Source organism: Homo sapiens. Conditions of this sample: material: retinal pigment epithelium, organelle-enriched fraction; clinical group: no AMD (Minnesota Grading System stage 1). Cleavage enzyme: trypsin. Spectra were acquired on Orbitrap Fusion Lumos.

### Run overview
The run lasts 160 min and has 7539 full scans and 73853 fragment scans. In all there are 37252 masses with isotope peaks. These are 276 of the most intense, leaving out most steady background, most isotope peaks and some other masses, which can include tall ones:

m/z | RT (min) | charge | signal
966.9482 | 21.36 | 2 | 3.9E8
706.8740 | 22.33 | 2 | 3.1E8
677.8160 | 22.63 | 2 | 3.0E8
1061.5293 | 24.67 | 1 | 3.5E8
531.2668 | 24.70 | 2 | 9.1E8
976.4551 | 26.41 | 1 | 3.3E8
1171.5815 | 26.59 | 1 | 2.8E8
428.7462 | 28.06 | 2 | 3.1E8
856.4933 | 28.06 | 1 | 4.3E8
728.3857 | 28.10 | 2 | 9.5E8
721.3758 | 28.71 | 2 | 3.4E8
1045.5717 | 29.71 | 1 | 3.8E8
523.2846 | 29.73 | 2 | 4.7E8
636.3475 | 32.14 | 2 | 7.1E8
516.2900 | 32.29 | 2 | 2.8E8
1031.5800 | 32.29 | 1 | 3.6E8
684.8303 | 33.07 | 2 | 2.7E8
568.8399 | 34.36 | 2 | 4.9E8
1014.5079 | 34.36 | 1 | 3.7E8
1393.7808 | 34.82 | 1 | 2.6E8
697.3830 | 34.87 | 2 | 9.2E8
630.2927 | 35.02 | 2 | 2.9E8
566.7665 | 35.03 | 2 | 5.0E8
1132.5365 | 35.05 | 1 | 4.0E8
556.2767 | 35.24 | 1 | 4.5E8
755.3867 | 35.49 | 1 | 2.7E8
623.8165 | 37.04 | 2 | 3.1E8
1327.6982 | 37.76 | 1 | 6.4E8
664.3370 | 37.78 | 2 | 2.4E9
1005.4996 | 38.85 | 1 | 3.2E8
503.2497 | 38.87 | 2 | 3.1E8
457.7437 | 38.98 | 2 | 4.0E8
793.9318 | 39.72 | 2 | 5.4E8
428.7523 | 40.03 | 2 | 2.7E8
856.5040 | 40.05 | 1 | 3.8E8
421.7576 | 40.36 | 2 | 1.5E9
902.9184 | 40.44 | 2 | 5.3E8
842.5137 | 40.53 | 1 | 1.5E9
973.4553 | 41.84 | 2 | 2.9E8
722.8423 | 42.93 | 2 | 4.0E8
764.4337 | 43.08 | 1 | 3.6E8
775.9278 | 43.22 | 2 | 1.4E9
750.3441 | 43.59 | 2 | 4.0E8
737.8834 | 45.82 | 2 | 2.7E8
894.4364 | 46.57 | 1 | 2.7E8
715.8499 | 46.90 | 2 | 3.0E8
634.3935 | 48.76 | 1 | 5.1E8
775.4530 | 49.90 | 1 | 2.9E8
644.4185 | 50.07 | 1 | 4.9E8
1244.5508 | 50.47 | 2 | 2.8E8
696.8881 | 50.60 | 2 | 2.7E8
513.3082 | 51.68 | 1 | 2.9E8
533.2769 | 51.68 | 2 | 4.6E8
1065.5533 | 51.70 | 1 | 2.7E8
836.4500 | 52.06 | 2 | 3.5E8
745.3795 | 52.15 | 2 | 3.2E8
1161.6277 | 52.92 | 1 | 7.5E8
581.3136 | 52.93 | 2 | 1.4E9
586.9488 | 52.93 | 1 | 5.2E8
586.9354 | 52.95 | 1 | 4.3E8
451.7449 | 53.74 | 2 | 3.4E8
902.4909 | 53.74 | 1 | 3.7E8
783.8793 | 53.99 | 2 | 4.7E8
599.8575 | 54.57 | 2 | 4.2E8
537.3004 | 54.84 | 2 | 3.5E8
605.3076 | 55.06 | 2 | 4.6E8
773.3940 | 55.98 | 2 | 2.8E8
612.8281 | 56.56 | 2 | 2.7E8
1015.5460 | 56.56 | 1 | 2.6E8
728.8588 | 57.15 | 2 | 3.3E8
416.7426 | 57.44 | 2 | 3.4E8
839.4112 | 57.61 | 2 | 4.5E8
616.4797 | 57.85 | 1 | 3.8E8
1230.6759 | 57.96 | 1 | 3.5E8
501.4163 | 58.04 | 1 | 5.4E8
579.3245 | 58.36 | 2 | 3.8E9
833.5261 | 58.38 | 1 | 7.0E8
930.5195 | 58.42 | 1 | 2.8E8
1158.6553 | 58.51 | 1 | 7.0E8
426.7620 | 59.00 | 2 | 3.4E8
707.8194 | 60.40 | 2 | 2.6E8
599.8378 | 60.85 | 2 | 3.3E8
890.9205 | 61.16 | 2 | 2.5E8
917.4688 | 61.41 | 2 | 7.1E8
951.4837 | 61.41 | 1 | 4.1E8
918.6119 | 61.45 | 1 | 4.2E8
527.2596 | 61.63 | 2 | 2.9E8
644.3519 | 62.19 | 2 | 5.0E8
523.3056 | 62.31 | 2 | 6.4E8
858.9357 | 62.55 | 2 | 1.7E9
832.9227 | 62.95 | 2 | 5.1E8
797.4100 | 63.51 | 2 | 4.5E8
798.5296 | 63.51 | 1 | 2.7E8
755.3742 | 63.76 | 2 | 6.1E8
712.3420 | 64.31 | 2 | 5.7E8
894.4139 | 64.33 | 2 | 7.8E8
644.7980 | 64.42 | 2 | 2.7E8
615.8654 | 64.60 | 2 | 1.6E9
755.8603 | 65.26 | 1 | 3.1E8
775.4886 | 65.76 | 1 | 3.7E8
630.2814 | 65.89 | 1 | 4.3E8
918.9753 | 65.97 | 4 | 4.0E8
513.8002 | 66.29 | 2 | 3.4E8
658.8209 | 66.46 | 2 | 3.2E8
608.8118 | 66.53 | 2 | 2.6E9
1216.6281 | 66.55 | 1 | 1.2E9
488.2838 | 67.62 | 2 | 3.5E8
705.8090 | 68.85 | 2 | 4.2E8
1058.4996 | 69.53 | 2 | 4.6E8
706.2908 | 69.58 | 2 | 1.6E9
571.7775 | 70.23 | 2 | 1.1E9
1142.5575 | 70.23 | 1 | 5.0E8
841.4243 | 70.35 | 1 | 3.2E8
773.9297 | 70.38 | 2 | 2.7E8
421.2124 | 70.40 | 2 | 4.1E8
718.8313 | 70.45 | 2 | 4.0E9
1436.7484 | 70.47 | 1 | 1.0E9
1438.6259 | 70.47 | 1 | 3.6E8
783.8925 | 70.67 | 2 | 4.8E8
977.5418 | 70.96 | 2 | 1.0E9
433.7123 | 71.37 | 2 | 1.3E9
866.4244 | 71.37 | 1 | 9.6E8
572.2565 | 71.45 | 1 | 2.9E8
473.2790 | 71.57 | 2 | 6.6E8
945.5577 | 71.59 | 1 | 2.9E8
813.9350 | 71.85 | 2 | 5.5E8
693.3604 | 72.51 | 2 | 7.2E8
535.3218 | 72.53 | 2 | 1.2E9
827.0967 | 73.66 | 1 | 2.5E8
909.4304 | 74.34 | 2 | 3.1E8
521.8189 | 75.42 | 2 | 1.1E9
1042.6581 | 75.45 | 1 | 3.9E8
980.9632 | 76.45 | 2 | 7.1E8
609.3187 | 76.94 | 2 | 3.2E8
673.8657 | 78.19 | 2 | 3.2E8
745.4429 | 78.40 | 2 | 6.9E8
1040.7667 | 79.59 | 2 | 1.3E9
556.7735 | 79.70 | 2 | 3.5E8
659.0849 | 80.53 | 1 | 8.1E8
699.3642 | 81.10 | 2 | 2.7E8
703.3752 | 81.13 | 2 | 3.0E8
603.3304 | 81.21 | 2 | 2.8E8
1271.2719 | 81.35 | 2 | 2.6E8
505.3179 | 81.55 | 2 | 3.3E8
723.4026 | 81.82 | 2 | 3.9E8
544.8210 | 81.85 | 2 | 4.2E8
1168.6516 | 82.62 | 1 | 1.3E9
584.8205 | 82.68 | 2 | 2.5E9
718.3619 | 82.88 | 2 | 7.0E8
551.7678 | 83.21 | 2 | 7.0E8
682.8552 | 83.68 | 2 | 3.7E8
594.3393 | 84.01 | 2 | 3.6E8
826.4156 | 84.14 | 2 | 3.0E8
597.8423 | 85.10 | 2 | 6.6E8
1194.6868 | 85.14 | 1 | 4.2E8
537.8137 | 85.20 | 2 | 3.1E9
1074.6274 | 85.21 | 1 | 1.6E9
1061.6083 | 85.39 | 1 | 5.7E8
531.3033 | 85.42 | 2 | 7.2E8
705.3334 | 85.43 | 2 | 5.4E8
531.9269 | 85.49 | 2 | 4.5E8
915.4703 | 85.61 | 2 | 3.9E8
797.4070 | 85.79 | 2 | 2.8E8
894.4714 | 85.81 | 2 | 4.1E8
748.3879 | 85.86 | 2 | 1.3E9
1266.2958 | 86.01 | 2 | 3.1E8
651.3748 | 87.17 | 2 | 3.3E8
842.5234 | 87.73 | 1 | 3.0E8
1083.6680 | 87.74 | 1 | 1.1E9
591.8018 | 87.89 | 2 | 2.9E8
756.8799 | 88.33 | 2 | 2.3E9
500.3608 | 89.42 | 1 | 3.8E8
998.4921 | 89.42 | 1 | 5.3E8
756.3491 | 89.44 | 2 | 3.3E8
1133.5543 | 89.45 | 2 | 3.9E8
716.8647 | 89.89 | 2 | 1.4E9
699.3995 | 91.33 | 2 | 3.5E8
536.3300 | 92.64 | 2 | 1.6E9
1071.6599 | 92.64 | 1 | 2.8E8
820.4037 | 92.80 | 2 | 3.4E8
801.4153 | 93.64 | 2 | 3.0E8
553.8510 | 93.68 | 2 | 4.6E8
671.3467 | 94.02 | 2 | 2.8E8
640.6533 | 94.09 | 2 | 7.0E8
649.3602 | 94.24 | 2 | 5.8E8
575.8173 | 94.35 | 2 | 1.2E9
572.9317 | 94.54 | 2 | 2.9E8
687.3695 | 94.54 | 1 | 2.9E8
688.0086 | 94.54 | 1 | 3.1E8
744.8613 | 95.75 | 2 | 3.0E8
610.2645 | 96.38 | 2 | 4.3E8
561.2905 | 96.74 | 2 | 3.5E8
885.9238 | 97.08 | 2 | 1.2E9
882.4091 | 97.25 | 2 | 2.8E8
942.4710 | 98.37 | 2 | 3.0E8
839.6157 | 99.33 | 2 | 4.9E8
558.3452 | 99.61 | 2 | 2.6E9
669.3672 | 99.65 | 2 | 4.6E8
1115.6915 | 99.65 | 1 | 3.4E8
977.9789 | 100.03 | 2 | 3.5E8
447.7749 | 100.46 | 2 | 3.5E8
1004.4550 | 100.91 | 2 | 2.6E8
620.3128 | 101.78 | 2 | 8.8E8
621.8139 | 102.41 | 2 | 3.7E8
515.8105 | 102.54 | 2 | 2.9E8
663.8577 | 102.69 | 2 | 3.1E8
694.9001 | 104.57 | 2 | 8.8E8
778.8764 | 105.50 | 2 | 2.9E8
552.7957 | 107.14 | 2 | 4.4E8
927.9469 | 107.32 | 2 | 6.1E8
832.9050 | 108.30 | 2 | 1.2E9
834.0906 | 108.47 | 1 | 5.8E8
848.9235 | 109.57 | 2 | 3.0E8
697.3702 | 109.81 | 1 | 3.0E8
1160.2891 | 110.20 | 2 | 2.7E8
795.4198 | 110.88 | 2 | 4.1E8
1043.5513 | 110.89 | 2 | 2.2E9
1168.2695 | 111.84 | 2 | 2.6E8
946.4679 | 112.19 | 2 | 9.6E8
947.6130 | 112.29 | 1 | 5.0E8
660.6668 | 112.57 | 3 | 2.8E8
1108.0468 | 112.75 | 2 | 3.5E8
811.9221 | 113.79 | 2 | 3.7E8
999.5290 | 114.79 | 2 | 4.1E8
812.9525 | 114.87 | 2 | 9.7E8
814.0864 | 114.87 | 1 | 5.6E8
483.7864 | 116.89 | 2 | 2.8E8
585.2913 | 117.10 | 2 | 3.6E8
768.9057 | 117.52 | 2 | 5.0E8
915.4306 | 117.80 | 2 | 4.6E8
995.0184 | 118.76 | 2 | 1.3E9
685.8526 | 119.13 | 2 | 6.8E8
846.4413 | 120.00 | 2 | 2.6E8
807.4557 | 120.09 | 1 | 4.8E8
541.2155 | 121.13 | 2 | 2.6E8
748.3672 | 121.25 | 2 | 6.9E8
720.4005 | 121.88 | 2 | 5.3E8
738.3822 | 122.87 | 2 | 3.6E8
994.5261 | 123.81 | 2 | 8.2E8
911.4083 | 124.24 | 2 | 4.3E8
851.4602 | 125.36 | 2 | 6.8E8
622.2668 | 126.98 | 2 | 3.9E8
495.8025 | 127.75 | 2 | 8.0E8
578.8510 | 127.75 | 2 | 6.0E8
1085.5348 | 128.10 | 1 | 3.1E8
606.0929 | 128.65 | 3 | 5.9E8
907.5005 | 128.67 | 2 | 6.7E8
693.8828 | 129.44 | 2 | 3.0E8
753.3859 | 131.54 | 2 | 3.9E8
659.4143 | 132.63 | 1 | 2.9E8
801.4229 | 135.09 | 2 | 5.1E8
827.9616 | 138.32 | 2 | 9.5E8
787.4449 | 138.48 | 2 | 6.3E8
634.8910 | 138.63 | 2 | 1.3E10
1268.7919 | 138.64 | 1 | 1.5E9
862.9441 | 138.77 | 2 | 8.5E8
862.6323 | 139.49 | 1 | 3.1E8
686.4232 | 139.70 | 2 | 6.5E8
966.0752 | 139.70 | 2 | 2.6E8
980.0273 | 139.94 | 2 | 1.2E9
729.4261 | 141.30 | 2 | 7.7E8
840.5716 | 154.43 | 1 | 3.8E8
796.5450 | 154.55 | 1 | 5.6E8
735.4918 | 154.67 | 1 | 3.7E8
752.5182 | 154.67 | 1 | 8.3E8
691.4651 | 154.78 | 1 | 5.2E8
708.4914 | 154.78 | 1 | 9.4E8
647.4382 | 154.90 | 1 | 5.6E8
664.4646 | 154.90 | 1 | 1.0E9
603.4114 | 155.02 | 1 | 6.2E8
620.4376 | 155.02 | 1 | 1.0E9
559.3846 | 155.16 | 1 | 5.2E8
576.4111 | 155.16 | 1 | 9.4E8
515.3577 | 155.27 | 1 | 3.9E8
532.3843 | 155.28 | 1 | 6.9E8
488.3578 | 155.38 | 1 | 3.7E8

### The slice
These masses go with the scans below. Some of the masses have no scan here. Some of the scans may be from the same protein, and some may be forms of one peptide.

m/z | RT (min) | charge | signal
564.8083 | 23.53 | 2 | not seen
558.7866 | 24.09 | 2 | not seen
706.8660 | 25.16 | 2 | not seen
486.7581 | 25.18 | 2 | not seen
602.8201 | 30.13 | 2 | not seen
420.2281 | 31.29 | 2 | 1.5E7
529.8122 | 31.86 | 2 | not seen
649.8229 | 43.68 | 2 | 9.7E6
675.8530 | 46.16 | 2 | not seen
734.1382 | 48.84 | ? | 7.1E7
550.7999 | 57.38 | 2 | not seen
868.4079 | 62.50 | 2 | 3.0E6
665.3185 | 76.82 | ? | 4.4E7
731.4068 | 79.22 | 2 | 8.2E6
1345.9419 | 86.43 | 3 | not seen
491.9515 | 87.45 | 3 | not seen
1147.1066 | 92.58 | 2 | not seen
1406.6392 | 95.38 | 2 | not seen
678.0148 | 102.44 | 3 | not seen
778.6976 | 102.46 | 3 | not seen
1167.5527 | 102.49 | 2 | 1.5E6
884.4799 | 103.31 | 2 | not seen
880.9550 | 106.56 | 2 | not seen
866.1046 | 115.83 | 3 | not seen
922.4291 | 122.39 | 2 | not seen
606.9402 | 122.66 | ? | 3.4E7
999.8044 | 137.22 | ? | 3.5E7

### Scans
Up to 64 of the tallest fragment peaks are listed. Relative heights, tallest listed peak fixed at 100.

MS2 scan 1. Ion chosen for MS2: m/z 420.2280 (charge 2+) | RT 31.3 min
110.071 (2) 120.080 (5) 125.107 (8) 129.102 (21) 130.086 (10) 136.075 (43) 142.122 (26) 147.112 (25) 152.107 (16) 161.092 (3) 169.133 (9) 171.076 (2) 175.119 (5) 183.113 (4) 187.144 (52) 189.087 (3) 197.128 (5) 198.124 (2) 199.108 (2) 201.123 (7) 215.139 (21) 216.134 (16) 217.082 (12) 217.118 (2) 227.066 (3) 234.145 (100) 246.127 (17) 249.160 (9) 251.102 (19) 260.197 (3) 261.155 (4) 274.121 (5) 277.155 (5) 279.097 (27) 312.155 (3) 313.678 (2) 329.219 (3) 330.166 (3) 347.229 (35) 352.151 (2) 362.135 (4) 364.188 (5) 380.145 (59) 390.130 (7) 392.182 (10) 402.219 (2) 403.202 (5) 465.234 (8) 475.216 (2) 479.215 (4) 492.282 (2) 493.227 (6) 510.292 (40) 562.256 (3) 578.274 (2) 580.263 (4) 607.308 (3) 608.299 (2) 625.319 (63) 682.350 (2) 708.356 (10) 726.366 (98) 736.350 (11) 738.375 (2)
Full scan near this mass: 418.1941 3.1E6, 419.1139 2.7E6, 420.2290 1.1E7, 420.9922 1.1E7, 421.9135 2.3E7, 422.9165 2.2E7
Peptide: LTDYISK, 0.99
Marked peaks:
mz,ion
147.112,y1
234.145,y2
347.229,y3
510.292,y4
625.319,y5
726.366,y6
215.139,b2
330.166,b3
493.227,b4
129.102,y1-18
130.086,y1-17
216.134,y2-18
217.118,y2-17
329.219,y3-18
492.282,y4-18
607.308,y5-18
708.356,y6-18
197.128,b2-18
312.155,b3-18
475.216,b4-18
187.144,a2
465.234,a4
183.113,internal IS-18
189.087,internal TD-28
201.123,internal IS
217.082,internal TD
249.160,internal YI-28
251.102,internal DY-28
277.155,internal YI
279.097,internal DY
362.135,internal TDY-18
364.188,internal YIS
380.145,internal TDY
392.182,internal DYI
479.215,internal DYIS
136.075,immonium Y

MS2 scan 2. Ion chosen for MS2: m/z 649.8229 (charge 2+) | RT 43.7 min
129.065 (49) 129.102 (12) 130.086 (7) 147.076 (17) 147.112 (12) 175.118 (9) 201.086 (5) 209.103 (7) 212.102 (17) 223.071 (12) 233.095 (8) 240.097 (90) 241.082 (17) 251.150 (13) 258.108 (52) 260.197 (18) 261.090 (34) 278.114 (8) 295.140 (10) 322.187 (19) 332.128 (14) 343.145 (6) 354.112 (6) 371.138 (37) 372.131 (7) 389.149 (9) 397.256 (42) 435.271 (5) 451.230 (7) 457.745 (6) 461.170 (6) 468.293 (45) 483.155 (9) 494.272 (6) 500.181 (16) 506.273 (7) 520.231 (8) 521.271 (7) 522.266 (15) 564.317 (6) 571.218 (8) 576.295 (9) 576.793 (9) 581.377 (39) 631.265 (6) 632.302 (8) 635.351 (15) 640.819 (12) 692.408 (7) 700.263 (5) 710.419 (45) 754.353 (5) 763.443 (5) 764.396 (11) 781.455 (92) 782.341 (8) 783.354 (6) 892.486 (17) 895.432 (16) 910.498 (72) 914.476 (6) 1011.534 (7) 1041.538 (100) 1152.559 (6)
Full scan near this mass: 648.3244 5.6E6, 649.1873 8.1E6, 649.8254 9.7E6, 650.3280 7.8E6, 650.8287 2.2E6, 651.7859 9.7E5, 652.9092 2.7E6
Peptide: EQMEAEIAHLK, 0.99
Marked peaks:
mz,ion
147.112,y1
260.197,y2
397.256,y3
468.293,y4
581.377,y5
710.419,y6
781.455,y7
910.498,y8
1041.538,y9
521.271,y9^2
258.108,b2
389.149,b3
520.231,b9^2
129.102,y1-18
130.086,y1-17
692.408,y6-18
763.443,y7-18
892.486,y8-18
576.295,y10-18^2
576.793,y10-17^2
240.097,b2-18
241.082,b2-17
371.138,b3-18
500.181,b4-18
571.218,b5-18
700.263,b6-18
640.819,precursor-18^2
201.086,internal EA
209.103,internal AH
233.095,internal ME-28
251.150,internal HL
261.090,internal ME
322.187,internal IAH
332.128,internal MEA
435.271,internal IAHL
451.230,internal EIAH
461.170,internal MEAE

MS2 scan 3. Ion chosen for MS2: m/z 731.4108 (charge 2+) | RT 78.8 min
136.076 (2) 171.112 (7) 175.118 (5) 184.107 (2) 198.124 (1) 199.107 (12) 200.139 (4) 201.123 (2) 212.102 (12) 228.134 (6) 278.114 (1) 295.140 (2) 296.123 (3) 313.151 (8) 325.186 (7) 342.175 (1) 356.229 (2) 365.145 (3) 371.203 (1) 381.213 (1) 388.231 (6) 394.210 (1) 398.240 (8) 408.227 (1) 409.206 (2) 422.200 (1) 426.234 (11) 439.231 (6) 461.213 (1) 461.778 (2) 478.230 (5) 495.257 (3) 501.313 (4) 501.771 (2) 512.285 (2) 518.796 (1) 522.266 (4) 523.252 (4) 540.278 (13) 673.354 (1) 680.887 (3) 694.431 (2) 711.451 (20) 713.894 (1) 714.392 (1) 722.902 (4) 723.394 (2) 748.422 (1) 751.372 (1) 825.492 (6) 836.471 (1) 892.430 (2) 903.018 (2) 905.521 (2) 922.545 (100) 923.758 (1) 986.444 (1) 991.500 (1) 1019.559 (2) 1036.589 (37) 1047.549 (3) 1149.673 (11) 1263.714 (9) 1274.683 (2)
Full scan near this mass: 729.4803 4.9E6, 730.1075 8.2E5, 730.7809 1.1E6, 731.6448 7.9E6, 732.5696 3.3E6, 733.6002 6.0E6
Peptide: TPNLNPNPLINVR, 0.99
Marked peaks:
mz,ion
175.118,y1
388.231,y3
501.313,y4
711.451,y6
356.229,y6^2
825.492,y7
922.545,y8
461.778,y8^2
1036.589,y9
518.796,y9^2
1149.673,y10
1263.714,y11
680.887,y12^2
199.107,b2
313.151,b3
426.234,b4
540.278,b5
751.372,b7
371.203,y3-17
694.431,y6-17
905.521,y8-17
1019.559,y9-17
295.140,b3-18
296.123,b3-17
408.227,b4-18
409.206,b4-17
522.266,b5-18
523.252,b5-17
171.112,a2
398.240,a4
512.285,a5
722.902,precursor-17^2
184.107,internal PN-28
200.139,internal NL-28
212.102,internal PN
228.134,internal NL
325.186,internal PNL
342.175,internal NLN
439.231,internal PNLN

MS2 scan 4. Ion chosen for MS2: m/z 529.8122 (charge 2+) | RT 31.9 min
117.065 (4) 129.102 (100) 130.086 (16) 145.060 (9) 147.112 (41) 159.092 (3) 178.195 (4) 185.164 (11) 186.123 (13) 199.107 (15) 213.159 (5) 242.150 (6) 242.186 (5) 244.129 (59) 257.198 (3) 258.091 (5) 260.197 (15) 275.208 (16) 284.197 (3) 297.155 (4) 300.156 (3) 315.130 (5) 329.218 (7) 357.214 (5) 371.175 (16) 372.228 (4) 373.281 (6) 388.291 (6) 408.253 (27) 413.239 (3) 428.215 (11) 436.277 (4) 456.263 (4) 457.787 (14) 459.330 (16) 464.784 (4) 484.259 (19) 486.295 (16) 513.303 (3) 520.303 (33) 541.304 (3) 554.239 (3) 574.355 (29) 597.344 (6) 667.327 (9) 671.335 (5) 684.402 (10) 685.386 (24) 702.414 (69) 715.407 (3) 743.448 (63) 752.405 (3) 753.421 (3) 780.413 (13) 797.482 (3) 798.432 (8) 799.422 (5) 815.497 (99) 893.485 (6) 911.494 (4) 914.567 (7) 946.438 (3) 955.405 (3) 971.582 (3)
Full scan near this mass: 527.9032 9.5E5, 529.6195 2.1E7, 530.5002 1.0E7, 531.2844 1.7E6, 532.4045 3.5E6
Peptide: SGVIQDALKK, 0.99
Marked peaks:
mz,ion
147.112,y1
275.208,y2
388.291,y3
459.330,y4
574.355,y5
702.414,y6
815.497,y7
408.253,y7^2
914.567,y8
457.787,y8^2
971.582,y9
486.295,y9^2
145.060,b2
244.129,b3
357.214,b4
671.335,b7
129.102,y1-18
130.086,y1-17
257.198,y2-18
684.402,y6-18
685.386,y6-17
797.482,y7-18
117.065,a2
329.218,a4
185.164,internal VI-28
213.159,internal VI
242.150,internal IQ
242.186,internal LK
300.156,internal DAL
315.130,internal QDA
428.215,internal IQDA

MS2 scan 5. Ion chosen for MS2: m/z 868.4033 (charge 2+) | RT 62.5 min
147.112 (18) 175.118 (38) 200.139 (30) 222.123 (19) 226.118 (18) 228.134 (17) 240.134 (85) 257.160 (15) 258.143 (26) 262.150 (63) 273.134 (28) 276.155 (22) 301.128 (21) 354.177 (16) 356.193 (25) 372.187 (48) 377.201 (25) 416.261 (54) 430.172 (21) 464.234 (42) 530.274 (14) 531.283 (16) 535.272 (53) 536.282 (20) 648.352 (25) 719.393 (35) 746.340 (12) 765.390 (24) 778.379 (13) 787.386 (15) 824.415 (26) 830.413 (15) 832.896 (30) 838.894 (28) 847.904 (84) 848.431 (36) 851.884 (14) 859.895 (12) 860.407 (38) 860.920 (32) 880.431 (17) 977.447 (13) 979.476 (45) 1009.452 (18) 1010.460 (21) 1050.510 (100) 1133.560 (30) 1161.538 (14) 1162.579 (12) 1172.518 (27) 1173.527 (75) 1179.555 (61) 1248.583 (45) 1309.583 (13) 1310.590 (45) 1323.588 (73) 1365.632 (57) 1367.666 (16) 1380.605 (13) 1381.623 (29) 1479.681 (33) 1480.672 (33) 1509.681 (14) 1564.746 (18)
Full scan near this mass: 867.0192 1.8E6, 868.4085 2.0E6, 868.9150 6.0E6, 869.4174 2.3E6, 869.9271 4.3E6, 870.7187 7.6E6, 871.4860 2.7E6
Peptide: NLQAHYEDFLQDSR, 0.99
Marked peaks:
mz,ion
175.118,y1
262.150,y2
765.390,y6
1009.452,y8
1172.518,y9
1309.583,y10
1380.605,y11
228.134,b2
356.193,b3
746.340,y12-17^2
200.139,a2
859.895,precursor-17^2
1010.460,y8 M+1
Probably mixed in: EKNWEAMEALASTEK/2 at m/z 868.91, with y1 147.112, b2 258.143, y2 276.155, b3 372.187, y3 377.201, y4 464.234, y5 535.272, y6 648.352, y7 719.393, y8 848.431, y9 979.476, y10 1050.510, y11 1179.555, y12 1365.632, y13 1479.681

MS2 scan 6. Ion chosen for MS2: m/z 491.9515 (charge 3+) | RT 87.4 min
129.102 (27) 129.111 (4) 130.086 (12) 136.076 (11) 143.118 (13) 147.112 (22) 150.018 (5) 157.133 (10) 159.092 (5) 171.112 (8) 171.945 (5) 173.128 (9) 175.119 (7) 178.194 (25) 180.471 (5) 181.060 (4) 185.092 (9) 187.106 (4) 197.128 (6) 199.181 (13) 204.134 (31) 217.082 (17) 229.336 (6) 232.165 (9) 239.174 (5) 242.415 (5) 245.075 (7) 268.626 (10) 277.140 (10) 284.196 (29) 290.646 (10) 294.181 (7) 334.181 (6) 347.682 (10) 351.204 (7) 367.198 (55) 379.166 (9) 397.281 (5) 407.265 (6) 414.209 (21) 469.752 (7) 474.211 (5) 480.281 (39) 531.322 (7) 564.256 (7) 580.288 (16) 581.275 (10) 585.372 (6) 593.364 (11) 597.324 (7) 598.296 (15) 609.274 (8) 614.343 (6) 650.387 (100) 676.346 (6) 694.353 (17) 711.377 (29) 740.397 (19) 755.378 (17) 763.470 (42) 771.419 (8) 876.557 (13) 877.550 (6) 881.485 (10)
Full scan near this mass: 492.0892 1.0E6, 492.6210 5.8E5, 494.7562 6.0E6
Peptide: GNKNPSLLGILYGK, 0.99
Marked peaks:
mz,ion
147.112,y1
204.134,y2
367.198,y3
480.281,y4
593.364,y5
650.387,y6
763.470,y7
876.557,y8
414.209,b4
598.296,b6
711.377,b7
881.485,b9
129.102,y1-18
130.086,y1-17
187.106,y2-17
580.288,b6-18
290.646,b6-18^2
694.353,b7-17
347.682,b7-17^2
143.118,internal LG-28
171.112,internal LG
185.092,internal PS
284.196,internal LLG
397.281,internal LLGI
136.076,immonium Y

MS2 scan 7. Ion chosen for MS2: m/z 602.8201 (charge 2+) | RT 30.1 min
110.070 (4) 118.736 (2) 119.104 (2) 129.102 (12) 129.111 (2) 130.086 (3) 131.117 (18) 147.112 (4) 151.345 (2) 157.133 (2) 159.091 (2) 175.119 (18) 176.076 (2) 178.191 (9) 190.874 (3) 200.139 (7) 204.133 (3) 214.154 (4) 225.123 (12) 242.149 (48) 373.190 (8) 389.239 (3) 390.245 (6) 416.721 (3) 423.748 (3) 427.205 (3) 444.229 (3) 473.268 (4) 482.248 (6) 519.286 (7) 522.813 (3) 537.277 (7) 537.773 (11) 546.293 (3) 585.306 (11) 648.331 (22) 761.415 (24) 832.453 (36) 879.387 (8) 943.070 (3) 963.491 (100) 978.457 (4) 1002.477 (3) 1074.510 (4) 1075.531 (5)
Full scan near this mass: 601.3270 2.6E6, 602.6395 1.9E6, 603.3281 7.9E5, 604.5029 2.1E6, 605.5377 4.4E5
Peptide: LQMAIEESKR, 0.99
Marked peaks:
mz,ion
175.119,y1
390.245,y3
519.286,y4
648.331,y5
761.415,y6
832.453,y7
963.491,y8
482.248,y8^2
242.149,b2
373.190,b3
444.229,b4
537.277,y9-18^2
225.123,b2-17
214.154,a2

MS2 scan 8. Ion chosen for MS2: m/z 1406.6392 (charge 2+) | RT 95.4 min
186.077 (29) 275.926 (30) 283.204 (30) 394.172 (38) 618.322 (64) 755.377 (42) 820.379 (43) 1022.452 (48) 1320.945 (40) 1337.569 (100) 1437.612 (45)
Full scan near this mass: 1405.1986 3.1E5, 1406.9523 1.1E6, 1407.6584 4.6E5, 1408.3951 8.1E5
Peptide: GYTALSQSPDENLVSLDSDSDGELGSR, 0.60
Marked peaks:
mz,ion
618.322,y6
820.379,y8
1022.452,y10
1337.569,y13

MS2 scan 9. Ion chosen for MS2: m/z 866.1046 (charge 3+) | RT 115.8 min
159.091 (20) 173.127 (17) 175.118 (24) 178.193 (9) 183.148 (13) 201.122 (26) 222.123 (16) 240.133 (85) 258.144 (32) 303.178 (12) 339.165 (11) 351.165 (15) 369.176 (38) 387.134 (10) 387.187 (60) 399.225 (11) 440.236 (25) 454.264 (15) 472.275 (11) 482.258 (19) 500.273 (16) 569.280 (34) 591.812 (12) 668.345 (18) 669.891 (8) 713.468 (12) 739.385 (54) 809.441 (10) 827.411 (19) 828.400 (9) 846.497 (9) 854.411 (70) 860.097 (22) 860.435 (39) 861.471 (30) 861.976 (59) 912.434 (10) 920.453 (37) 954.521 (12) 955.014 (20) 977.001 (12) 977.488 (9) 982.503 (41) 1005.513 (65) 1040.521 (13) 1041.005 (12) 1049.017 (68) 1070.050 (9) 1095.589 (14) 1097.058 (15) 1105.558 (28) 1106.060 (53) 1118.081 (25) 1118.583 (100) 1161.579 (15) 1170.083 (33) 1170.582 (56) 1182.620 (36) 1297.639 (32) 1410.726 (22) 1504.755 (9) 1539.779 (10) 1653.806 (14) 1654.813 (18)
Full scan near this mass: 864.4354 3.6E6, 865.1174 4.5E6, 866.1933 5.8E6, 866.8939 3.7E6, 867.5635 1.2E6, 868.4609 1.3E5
Peptide: EKEISGLWNELDSLKDAVEHQR, 0.99
Marked peaks:
mz,ion
175.118,y1
303.178,y2
440.236,y3
569.280,y4
668.345,y5
739.385,y6
854.411,y7
982.503,y8
1095.589,y9
1182.620,y10
591.812,y10^2
1297.639,y11
1410.726,y12
1539.779,y13
1653.806,y14
827.411,y14^2
920.453,y15^2
977.001,y16^2
1005.513,y17^2
1049.017,y18^2
1105.558,y19^2
1170.083,y20^2
258.144,b2
387.187,b3
500.273,b4
1097.058,y19-17^2
1161.579,y20-17^2
240.133,b2-18
369.176,b3-18
482.258,b4-18
472.275,a4
860.097,precursor-18^3
860.435,precursor-17^3
173.127,internal IS-28
201.122,internal IS
159.091,immonium W
1106.060,y19^2 M+1
1170.582,y20^2 M+1
1654.813,y14 M+1

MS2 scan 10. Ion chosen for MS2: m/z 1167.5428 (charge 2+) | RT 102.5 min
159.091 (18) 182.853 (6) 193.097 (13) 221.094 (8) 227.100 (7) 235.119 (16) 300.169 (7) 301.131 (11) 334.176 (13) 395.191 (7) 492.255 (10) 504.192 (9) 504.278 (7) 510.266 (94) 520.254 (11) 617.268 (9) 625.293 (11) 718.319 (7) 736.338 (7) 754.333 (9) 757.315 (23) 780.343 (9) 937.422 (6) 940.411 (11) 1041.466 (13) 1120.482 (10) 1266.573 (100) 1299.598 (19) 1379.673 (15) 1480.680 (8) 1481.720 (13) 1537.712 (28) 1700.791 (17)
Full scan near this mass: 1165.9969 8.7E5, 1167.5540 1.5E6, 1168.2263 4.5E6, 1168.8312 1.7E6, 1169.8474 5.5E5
Peptide: GYIWNYGTLPQTWEDPHEK, 0.99
Marked peaks:
mz,ion
510.266,y4
625.293,y5
754.333,y6
940.411,y7
1041.466,y8
1266.573,y10
1379.673,y11
1480.680,y12
1537.712,y13
1700.791,y14
221.094,b2
334.176,b3
520.254,b4
492.255,y4-18
736.338,y6-18
617.268,b5-17
780.343,b6-17
937.422,b8-18
193.097,a2
235.119,internal PH
300.169,internal IW
301.131,internal WN
757.315,internal PQTWED
159.091,immonium W

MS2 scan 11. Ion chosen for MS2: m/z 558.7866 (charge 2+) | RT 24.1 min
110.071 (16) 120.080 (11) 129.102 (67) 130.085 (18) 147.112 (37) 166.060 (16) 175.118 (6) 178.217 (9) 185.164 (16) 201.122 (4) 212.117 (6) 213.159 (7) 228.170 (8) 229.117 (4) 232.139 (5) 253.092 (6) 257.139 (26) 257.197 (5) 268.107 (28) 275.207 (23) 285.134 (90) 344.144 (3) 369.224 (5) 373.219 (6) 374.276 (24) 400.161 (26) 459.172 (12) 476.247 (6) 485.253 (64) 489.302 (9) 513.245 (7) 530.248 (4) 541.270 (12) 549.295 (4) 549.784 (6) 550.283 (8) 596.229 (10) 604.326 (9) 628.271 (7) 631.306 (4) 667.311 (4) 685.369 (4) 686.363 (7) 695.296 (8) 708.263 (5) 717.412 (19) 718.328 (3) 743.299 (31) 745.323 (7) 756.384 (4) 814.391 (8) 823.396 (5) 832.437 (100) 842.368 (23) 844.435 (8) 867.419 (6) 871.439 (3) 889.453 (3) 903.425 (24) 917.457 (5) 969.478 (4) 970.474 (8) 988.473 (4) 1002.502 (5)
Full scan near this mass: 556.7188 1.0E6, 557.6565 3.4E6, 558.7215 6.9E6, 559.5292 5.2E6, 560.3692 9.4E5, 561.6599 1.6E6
Peptide: FHDIDDVKK, 0.99
Marked peaks:
mz,ion
147.112,y1
275.207,y2
374.276,y3
489.302,y4
604.326,y5
717.412,y6
832.437,y7
485.253,y8^2
285.134,b2
400.161,b3
513.245,b4
628.271,b5
743.299,b6
842.368,b7
129.102,y1-18
130.085,y1-17
257.197,y2-18
476.247,y8-18^2
257.139,a2
549.784,precursor-18^2
201.122,internal DI-28
228.170,internal VK
229.117,internal DI
253.092,internal HD
344.144,internal DID
459.172,internal DIDD
110.071,immonium H
120.080,immonium F
550.283,precursor-18^2 M+1

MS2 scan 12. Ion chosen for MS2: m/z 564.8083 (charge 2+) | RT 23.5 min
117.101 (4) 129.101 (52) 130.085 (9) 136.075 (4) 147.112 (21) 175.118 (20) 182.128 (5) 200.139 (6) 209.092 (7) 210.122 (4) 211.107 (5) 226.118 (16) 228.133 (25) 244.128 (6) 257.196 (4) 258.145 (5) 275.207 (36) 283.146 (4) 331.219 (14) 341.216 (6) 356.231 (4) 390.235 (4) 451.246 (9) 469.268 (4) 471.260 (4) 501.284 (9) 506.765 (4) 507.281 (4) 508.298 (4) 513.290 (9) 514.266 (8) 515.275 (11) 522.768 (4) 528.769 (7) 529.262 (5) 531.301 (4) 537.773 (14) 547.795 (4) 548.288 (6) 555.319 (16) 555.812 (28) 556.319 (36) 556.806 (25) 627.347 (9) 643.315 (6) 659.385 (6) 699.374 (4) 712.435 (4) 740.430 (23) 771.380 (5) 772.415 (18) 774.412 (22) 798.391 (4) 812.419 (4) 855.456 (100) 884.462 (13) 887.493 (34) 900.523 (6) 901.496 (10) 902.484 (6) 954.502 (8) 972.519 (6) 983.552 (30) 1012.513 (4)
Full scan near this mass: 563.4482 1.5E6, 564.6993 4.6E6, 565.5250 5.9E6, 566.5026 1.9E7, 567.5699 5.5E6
Peptide: VQLQEAERR, 0.99
Marked peaks:
mz,ion
175.118,y1
331.219,y2
531.301,y4
901.496,y7
451.246,y7^2
515.275,y8^2
228.133,b2
341.216,b3
469.268,b4
798.391,b7
954.502,b8
513.290,y4-18
514.266,y4-17
643.315,y5-17
771.380,y6-17
884.462,y7-17
1012.513,y8-17
506.765,y8-17^2
210.122,b2-18
211.107,b2-17
200.139,a2
555.812,precursor-18^2

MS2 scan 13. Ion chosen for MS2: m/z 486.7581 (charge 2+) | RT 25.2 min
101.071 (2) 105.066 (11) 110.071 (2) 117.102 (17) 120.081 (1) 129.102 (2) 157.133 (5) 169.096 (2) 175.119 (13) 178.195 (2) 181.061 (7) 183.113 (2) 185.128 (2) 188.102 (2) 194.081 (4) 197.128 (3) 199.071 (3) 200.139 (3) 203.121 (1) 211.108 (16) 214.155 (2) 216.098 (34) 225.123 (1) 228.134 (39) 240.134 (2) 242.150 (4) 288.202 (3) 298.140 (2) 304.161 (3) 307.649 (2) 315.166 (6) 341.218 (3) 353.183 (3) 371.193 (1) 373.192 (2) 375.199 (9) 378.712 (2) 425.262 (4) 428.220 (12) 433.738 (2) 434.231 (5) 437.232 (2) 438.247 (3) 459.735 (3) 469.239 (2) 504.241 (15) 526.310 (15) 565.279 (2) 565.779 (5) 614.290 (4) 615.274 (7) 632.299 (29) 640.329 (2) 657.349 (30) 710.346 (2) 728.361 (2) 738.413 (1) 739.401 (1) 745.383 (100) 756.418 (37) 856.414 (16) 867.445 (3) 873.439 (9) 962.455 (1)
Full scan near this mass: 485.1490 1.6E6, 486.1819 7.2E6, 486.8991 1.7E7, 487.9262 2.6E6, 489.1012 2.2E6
Against scan 12, the neutral mass is about 156.10 Da lighter. Recurring here: scan 12's b2, b3 and y1. Shifted by that mass, divided by the ion's charge: scan 12's y4 to 375.199 (y3 here), y7 to 745.383 (y6 here), y7^2 to 373.192 (y6^2 here).
Peptide: VQLQEAER, 0.99
Marked peaks:
mz,ion
175.119,y1
304.161,y2
375.199,y3
504.241,y4
632.299,y5
745.383,y6
373.192,y6^2
873.439,y7
228.134,b2
341.218,b3
614.290,y5-18
615.274,y5-17
307.649,y5-18^2
728.361,y6-17
856.414,y7-17
428.220,y7-18^2
211.108,b2-17
200.139,a2
214.155,internal QL-28
242.150,internal QL
353.183,internal LQE-18
371.193,internal LQE
101.071,immonium Q

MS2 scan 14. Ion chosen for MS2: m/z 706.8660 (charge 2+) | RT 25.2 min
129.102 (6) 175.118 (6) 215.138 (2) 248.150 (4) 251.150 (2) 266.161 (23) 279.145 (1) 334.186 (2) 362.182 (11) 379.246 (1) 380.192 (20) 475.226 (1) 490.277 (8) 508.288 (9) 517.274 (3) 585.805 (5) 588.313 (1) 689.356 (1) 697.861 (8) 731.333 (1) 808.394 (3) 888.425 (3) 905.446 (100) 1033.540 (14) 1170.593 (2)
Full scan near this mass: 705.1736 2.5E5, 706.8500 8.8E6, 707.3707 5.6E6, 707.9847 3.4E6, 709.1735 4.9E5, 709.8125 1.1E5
Peptide: EIHKPGYLANDR, 0.99
Marked peaks:
mz,ion
175.118,y1
475.226,y4
588.313,y5
808.394,y7
905.446,y8
1033.540,y9
517.274,y9^2
1170.593,y10
585.805,y10^2
380.192,b3
508.288,b4
888.425,y8-17
362.182,b3-18
490.277,b4-18
215.138,a2
697.861,precursor-18^2
251.150,internal IH
266.161,internal HK
379.246,internal IHK

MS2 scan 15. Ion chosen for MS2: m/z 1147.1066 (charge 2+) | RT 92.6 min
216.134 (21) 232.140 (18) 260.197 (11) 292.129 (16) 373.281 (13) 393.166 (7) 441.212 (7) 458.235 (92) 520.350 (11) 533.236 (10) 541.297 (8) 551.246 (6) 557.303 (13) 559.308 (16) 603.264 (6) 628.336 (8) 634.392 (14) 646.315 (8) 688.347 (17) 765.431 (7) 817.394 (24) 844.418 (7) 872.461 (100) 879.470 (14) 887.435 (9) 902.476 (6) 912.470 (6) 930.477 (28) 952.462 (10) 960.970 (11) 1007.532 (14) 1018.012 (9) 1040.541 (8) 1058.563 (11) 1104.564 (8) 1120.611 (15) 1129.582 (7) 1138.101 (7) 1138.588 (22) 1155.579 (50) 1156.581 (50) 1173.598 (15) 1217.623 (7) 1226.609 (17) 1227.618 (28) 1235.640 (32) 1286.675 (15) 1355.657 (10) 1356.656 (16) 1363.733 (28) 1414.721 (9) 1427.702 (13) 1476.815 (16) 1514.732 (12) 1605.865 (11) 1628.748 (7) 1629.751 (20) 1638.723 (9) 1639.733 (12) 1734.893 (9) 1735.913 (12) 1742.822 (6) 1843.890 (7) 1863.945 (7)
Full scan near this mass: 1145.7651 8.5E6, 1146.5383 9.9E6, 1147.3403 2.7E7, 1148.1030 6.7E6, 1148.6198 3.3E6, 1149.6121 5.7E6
Peptide: LTSKEEELKDIQNMNFLLK, 0.99
Marked peaks:
mz,ion
260.197,y2
373.281,y3
520.350,y4
634.392,y5
765.431,y6
879.470,y7
1007.532,y8
1120.611,y9
1235.640,y10
1363.733,y11
1476.815,y12
1605.865,y13
1734.893,y14
1863.945,y15
559.308,b5
688.347,b6
817.394,b7
930.477,b8
1058.563,b9
1173.598,b10
1286.675,b11
1414.721,b12
887.435,b15^2
960.970,b16^2
1217.623,y10-18
541.297,b5-18
912.470,b8-18
1155.579,b10-18
1156.581,b10-17
952.462,b16-17^2
902.476,a8
1138.101,precursor-18^2
1138.588,precursor-17^2
216.134,internal SK
Probably mixed in: SAYQTIDSAEAPADPFAVPEGR/2 at m/z 1146.54, with y2 232.140, y4 458.235, b5 551.246, y5 557.303, y6 628.336, y8 872.461, y12 1226.609, y13 1355.657, y16 1628.748

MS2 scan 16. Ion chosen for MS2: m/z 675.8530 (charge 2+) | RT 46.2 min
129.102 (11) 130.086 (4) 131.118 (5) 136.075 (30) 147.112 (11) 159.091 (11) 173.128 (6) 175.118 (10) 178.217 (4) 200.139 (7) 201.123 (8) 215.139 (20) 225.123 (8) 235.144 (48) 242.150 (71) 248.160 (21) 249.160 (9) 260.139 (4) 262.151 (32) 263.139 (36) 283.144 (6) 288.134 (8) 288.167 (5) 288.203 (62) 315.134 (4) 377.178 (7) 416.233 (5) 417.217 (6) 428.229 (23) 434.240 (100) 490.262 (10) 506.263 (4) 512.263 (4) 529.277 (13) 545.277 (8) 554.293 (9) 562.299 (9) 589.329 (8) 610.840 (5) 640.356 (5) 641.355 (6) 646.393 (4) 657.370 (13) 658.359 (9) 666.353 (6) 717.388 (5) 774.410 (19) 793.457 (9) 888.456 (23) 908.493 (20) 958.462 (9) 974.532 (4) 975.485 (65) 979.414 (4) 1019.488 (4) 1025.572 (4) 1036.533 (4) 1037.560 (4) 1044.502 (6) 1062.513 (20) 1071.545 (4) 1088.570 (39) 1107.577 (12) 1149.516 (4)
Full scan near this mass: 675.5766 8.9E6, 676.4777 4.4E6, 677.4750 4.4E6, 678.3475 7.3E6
Peptide: VYISNGQVLDSR, 0.99
Marked peaks:
mz,ion
175.118,y1
262.151,y2
377.178,y3
490.262,y4
589.329,y5
717.388,y6
774.410,y7
888.456,y8
975.485,y9
1088.570,y10
263.139,b2
974.532,b9
958.462,y9-17
1071.545,b10-18
235.144,a2
136.075,immonium Y

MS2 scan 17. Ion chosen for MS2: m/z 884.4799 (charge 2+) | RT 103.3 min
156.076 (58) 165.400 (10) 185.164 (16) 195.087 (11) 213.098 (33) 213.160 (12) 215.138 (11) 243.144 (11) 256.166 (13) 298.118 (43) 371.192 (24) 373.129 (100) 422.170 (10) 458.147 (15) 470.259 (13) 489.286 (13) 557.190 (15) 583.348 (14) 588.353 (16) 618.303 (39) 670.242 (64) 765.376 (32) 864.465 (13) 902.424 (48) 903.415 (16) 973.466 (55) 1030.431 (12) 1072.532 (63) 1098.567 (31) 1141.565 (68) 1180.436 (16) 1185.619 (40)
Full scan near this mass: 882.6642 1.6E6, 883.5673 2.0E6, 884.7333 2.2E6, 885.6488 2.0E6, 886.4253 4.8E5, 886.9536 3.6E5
Peptide: VLEQLIVAHFPMQSR, 0.99
Marked peaks:
mz,ion
618.303,y5
765.376,y6
902.424,y7
973.466,y8
1072.532,y9
1185.619,y10
213.160,b2
470.259,b4
583.348,b5
185.164,a2
371.192,internal LEQ

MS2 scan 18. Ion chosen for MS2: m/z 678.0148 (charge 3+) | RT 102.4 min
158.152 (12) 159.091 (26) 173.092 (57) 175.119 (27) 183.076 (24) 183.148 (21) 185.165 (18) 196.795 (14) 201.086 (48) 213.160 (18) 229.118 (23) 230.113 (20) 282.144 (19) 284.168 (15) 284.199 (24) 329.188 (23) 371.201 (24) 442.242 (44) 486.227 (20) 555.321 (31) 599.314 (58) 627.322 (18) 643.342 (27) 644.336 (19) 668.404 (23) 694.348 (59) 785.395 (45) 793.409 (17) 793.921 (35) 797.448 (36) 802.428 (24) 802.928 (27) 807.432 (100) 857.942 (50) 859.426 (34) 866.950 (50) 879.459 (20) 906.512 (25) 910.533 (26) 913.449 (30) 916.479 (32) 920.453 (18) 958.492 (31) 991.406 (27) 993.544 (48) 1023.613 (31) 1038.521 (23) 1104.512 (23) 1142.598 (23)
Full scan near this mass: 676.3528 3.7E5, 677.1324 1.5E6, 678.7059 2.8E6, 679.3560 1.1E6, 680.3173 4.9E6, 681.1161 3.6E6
Peptide: EAVEEEGHQLLELIASHK, 0.99
Marked peaks:
mz,ion
284.168,y2
371.201,y3
442.242,y4
555.321,y5
668.404,y6
797.448,y7
910.533,y8
1023.613,y9
802.428,y14^2
866.950,y15^2
916.479,y16^2
201.086,b2
793.409,y14-18^2
793.921,y14-17^2
857.942,y15-18^2
183.076,b2-18
282.144,b3-18
991.406,b9-18
1104.512,b10-18
173.092,a2
229.118,internal VE
802.928,y14^2 M+1

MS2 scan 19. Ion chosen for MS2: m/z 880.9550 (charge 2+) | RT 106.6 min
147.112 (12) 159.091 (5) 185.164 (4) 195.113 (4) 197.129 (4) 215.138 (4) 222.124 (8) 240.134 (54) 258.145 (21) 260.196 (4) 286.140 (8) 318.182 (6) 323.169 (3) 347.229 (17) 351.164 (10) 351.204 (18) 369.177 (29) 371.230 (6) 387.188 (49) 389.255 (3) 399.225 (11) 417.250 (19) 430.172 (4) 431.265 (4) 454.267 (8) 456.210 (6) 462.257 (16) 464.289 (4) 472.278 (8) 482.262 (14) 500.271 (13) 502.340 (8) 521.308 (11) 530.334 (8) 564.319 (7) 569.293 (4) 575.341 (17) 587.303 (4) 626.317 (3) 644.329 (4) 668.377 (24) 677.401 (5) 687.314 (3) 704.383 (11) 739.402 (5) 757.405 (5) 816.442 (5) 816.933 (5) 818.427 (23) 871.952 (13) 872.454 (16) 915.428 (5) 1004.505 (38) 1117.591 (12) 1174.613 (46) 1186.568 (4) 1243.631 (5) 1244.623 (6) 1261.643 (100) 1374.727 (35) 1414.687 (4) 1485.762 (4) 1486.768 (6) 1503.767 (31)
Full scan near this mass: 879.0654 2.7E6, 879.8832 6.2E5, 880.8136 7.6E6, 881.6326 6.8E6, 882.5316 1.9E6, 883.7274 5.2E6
Relative to scan 9, this peptide measures about 835.40 Da lighter. Shared peaks include scan 9's b2, b3 and b4. Shifted by that mass: that scan's y8 to 147.112 (y1 here), y9 to 260.196 (y2 here), y10 to 347.229 (y3 here), y12 to 575.341 (y5 here), y13 to 704.383 (y6 here).
Peptide: EKEISGLWNELDSLK, 0.99
Marked peaks:
mz,ion
147.112,y1
260.196,y2
347.229,y3
462.257,y4
575.341,y5
704.383,y6
818.427,y7
1004.505,y8
1117.591,y9
1174.613,y10
1261.643,y11
1374.727,y12
1503.767,y13
816.442,y14^2
258.145,b2
387.188,b3
500.271,b4
587.303,b5
644.329,b6
757.405,b7
1186.568,b10
1414.687,b12
1243.631,y11-18
1244.623,y11-17
1485.762,y13-18
240.134,b2-18
369.177,b3-18
482.262,b4-18
569.293,b5-18
626.317,b6-18
739.402,b7-18
472.278,a4
871.952,precursor-18^2
371.230,internal KEI
430.172,internal WNE
159.091,immonium W
872.454,precursor-18^2 M+1
1486.768,y13-18 M+1

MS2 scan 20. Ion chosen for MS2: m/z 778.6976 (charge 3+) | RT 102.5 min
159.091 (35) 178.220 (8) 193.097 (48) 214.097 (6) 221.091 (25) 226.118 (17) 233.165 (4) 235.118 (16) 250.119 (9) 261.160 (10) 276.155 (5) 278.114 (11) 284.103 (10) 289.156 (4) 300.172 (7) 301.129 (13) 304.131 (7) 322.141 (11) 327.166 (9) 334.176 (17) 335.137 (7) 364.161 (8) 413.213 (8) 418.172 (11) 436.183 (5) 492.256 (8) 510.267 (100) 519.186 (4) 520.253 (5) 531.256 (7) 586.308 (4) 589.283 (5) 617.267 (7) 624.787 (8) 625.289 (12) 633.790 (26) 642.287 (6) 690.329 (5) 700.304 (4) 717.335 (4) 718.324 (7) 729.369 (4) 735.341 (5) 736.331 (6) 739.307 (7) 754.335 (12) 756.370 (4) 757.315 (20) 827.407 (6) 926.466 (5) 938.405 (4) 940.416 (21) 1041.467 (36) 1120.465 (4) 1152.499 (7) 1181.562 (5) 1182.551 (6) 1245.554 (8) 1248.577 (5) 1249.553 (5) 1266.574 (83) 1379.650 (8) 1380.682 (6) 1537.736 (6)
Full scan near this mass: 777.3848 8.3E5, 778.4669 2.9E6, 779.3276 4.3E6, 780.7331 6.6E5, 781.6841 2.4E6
Same neutral mass as scan 10, in a different charge state and at about the same time. The peaks in common include scan 10's y4, y5, y6, y7, y8, y10, y11 and y13.
Peptide: GYIWNYGTLPQTWEDPHEK, 0.99
Marked peaks:
mz,ion
276.155,y2
413.213,y3
510.267,y4
625.289,y5
754.335,y6
940.416,y7
1041.467,y8
1266.574,y10
633.790,y10^2
1379.650,y11
690.329,y11^2
1537.736,y13
221.091,b2
334.176,b3
520.253,b4
492.256,y4-18
736.331,y6-18
1152.499,y9-17
1248.577,y10-18
1249.553,y10-17
624.787,y10-18^2
617.267,b5-17
938.405,b8-17
193.097,a2
226.118,internal PQ
235.118,internal PH
250.119,internal NY-28
278.114,internal NY
300.172,internal IW
301.129,internal WN
304.131,internal YGT-18
322.141,internal YGT
327.166,internal PQT
335.137,internal NYG
364.161,internal PHE
436.183,internal NYGT
642.287,internal PQTWE
757.315,internal PQTWED
159.091,immonium W

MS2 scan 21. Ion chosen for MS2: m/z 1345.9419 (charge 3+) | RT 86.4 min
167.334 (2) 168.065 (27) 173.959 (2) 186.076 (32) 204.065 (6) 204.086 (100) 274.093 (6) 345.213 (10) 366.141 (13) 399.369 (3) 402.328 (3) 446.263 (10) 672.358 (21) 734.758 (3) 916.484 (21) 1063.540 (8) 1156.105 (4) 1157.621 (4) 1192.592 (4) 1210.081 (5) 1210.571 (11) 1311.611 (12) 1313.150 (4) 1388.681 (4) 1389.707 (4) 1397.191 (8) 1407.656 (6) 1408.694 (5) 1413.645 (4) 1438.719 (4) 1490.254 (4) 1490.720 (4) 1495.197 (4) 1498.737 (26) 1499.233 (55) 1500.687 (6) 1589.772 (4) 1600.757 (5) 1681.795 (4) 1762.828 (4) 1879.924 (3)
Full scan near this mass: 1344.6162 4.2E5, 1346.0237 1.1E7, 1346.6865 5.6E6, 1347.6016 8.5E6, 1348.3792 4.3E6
Peptide: VFKPPSSTEALNDSQEFPFPETPTK plus an N-glycan near 1241 Da; its composition is open, taking the precursor as the M+1 isotope peak, 0.90
Marked peaks:
mz,ion
345.213,y3
446.263,y4
672.358,y6
916.484,y8
1063.540,y9
1192.592,y10
1407.656,y12
1210.081,y22^2
1157.621,b11
168.065,oxonium HexNAc-2H2O
186.076,oxonium HexNAc-H2O
204.086,oxonium HexNAc
366.141,oxonium HexHexNAc
1397.191,Y0^2
1498.737,Y1^2
1499.233,Y1^2 M+1

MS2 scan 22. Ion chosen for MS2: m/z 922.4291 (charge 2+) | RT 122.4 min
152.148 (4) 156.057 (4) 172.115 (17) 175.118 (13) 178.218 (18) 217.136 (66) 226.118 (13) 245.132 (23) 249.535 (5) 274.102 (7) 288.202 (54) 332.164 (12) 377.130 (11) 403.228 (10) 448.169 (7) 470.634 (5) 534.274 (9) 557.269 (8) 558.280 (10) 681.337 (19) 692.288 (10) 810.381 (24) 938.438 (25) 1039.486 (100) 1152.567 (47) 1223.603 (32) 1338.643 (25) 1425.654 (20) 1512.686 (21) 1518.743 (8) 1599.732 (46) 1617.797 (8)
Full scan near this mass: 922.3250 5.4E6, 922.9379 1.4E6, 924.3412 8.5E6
Peptide: MLSSSDAITQEFMDLR, 0.99
Marked peaks:
mz,ion
175.118,y1
288.202,y2
403.228,y3
534.274,y4
681.337,y5
810.381,y6
938.438,y7
1039.486,y8
1152.567,y9
1223.603,y10
1338.643,y11
1425.654,y12
1512.686,y13
1599.732,y14
245.132,b2
332.164,b3
692.288,b7
217.136,a2
274.102,internal SDA
377.130,internal SSSD

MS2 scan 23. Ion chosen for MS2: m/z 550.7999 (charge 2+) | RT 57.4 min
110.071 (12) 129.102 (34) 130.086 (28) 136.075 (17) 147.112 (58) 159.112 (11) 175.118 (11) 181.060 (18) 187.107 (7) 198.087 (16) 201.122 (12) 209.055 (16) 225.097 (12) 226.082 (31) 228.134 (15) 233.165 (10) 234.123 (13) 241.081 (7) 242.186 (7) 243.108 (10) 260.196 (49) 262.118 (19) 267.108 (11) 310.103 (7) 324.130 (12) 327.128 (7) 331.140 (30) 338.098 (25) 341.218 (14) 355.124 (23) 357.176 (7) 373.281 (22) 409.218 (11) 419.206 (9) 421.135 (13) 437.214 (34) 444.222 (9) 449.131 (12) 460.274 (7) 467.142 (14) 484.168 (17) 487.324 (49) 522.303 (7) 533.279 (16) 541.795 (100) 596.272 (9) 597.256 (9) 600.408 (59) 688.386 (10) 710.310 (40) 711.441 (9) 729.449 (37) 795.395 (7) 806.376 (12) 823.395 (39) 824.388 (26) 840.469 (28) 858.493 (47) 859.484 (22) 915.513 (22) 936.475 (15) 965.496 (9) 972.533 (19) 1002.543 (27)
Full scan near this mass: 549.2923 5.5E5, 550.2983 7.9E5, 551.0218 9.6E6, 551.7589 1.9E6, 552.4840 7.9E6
Peptide: QNEELNLLK, 0.99
Marked peaks:
mz,ion
147.112,y1
260.196,y2
373.281,y3
487.324,y4
600.408,y5
729.449,y6
858.493,y7
972.533,y8
243.108,b2
129.102,y1-18
130.086,y1-17
242.186,y2-18
711.441,y6-18
225.097,b2-18
226.082,b2-17
355.124,b3-17
484.168,b4-17
596.272,b5-18
597.256,b5-17
710.310,b6-18
823.395,b7-18
936.475,b8-18
541.795,precursor-18^2
228.134,internal LN
341.218,internal LNL
357.176,internal ELN
Probably mixed in: VSGGLEVLAEK/2 at m/z 551.31, with b2 187.107, y4 460.274, y6 688.386, y9 915.513, y10 1002.543

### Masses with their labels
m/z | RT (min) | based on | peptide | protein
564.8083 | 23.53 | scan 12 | VQLQEAERR | KTN1
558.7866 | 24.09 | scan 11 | FHDIDDVKK | PPA2
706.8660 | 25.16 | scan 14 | EIHKPGYLANDR | RDX
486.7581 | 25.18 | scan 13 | VQLQEAER | KTN1
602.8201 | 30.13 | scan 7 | LQMAIEESKR | EPN1
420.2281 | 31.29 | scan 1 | LTDYISK | ARL6IP5
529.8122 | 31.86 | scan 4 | SGVIQDALKK | KTN1
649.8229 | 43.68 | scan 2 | EQMEAEIAHLK | KTN1
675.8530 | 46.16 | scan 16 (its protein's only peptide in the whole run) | VYISNGQVLDSR | SELENOK (rests on one peptide)
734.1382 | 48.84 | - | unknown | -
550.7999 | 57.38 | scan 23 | QNEELNLLK | KTN1
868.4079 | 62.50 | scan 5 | NLQAHYEDFLQDSR | MACF1
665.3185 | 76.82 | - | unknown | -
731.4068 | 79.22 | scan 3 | TPNLNPNPLINVR | TMEM259
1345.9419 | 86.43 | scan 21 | VFKPPSSTEALNDSQEFPFPETPTK plus an N-glycan near 1241 Da; its composition is open, taking the precursor as the M+1 isotope peak | TMEM259
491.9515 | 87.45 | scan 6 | GNKNPSLLGILYGK | AGPAT3
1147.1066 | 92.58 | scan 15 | LTSKEEELKDIQNMNFLLK | KTN1
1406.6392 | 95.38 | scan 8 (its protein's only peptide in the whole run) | GYTALSQSPDENLVSLDSDSDGELGSR (uncertain) | FAM219B, if the peptide is right (rests on one peptide)
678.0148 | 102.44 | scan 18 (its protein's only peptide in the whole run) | EAVEEEGHQLLELIASHK | AKAP6 (rests on one peptide)
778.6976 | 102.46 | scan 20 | GYIWNYGTLPQTWEDPHEK | PPA2
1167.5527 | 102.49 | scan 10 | GYIWNYGTLPQTWEDPHEK | PPA2
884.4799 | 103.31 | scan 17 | VLEQLIVAHFPMQSR | PRKDC
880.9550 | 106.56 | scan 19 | EKEISGLWNELDSLK | KTN1
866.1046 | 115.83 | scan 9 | EKEISGLWNELDSLKDAVEHQR | KTN1
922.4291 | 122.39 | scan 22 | MLSSSDAITQEFMDLR | MACF1
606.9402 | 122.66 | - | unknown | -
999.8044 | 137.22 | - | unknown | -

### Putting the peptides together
- Scans 2, 4, 9, 12, 13, 15, 19 and 23: 8 peptides of Kinectin (KTN1, Q86UP2). These scans cover residues 312-321, 413-423, 488-496, 630-648, 1005-1026 and 1251-1259 of its 1357 residues.
- Scans 3 and 21: 2 peptides of Membralin (TMEM259, Q4ZIN3). These scans cover residues 29-41 and 178-202 of its 620 residues.
- Scans 5 and 22: 2 peptides of Microtubule-actin cross-linking factor 1, isoforms 1/2/3/4/5 (MACF1, Q9UPN3). These scans cover residues 992-1005 and 1374-1389 of its 7388 residues.
- Scans 10, 11 and 20: 2 peptides of Inorganic pyrophosphatase 2, mitochondrial (PPA2, Q9H2U2). These scans cover residues 137-155 and 217-225 of its 334 residues.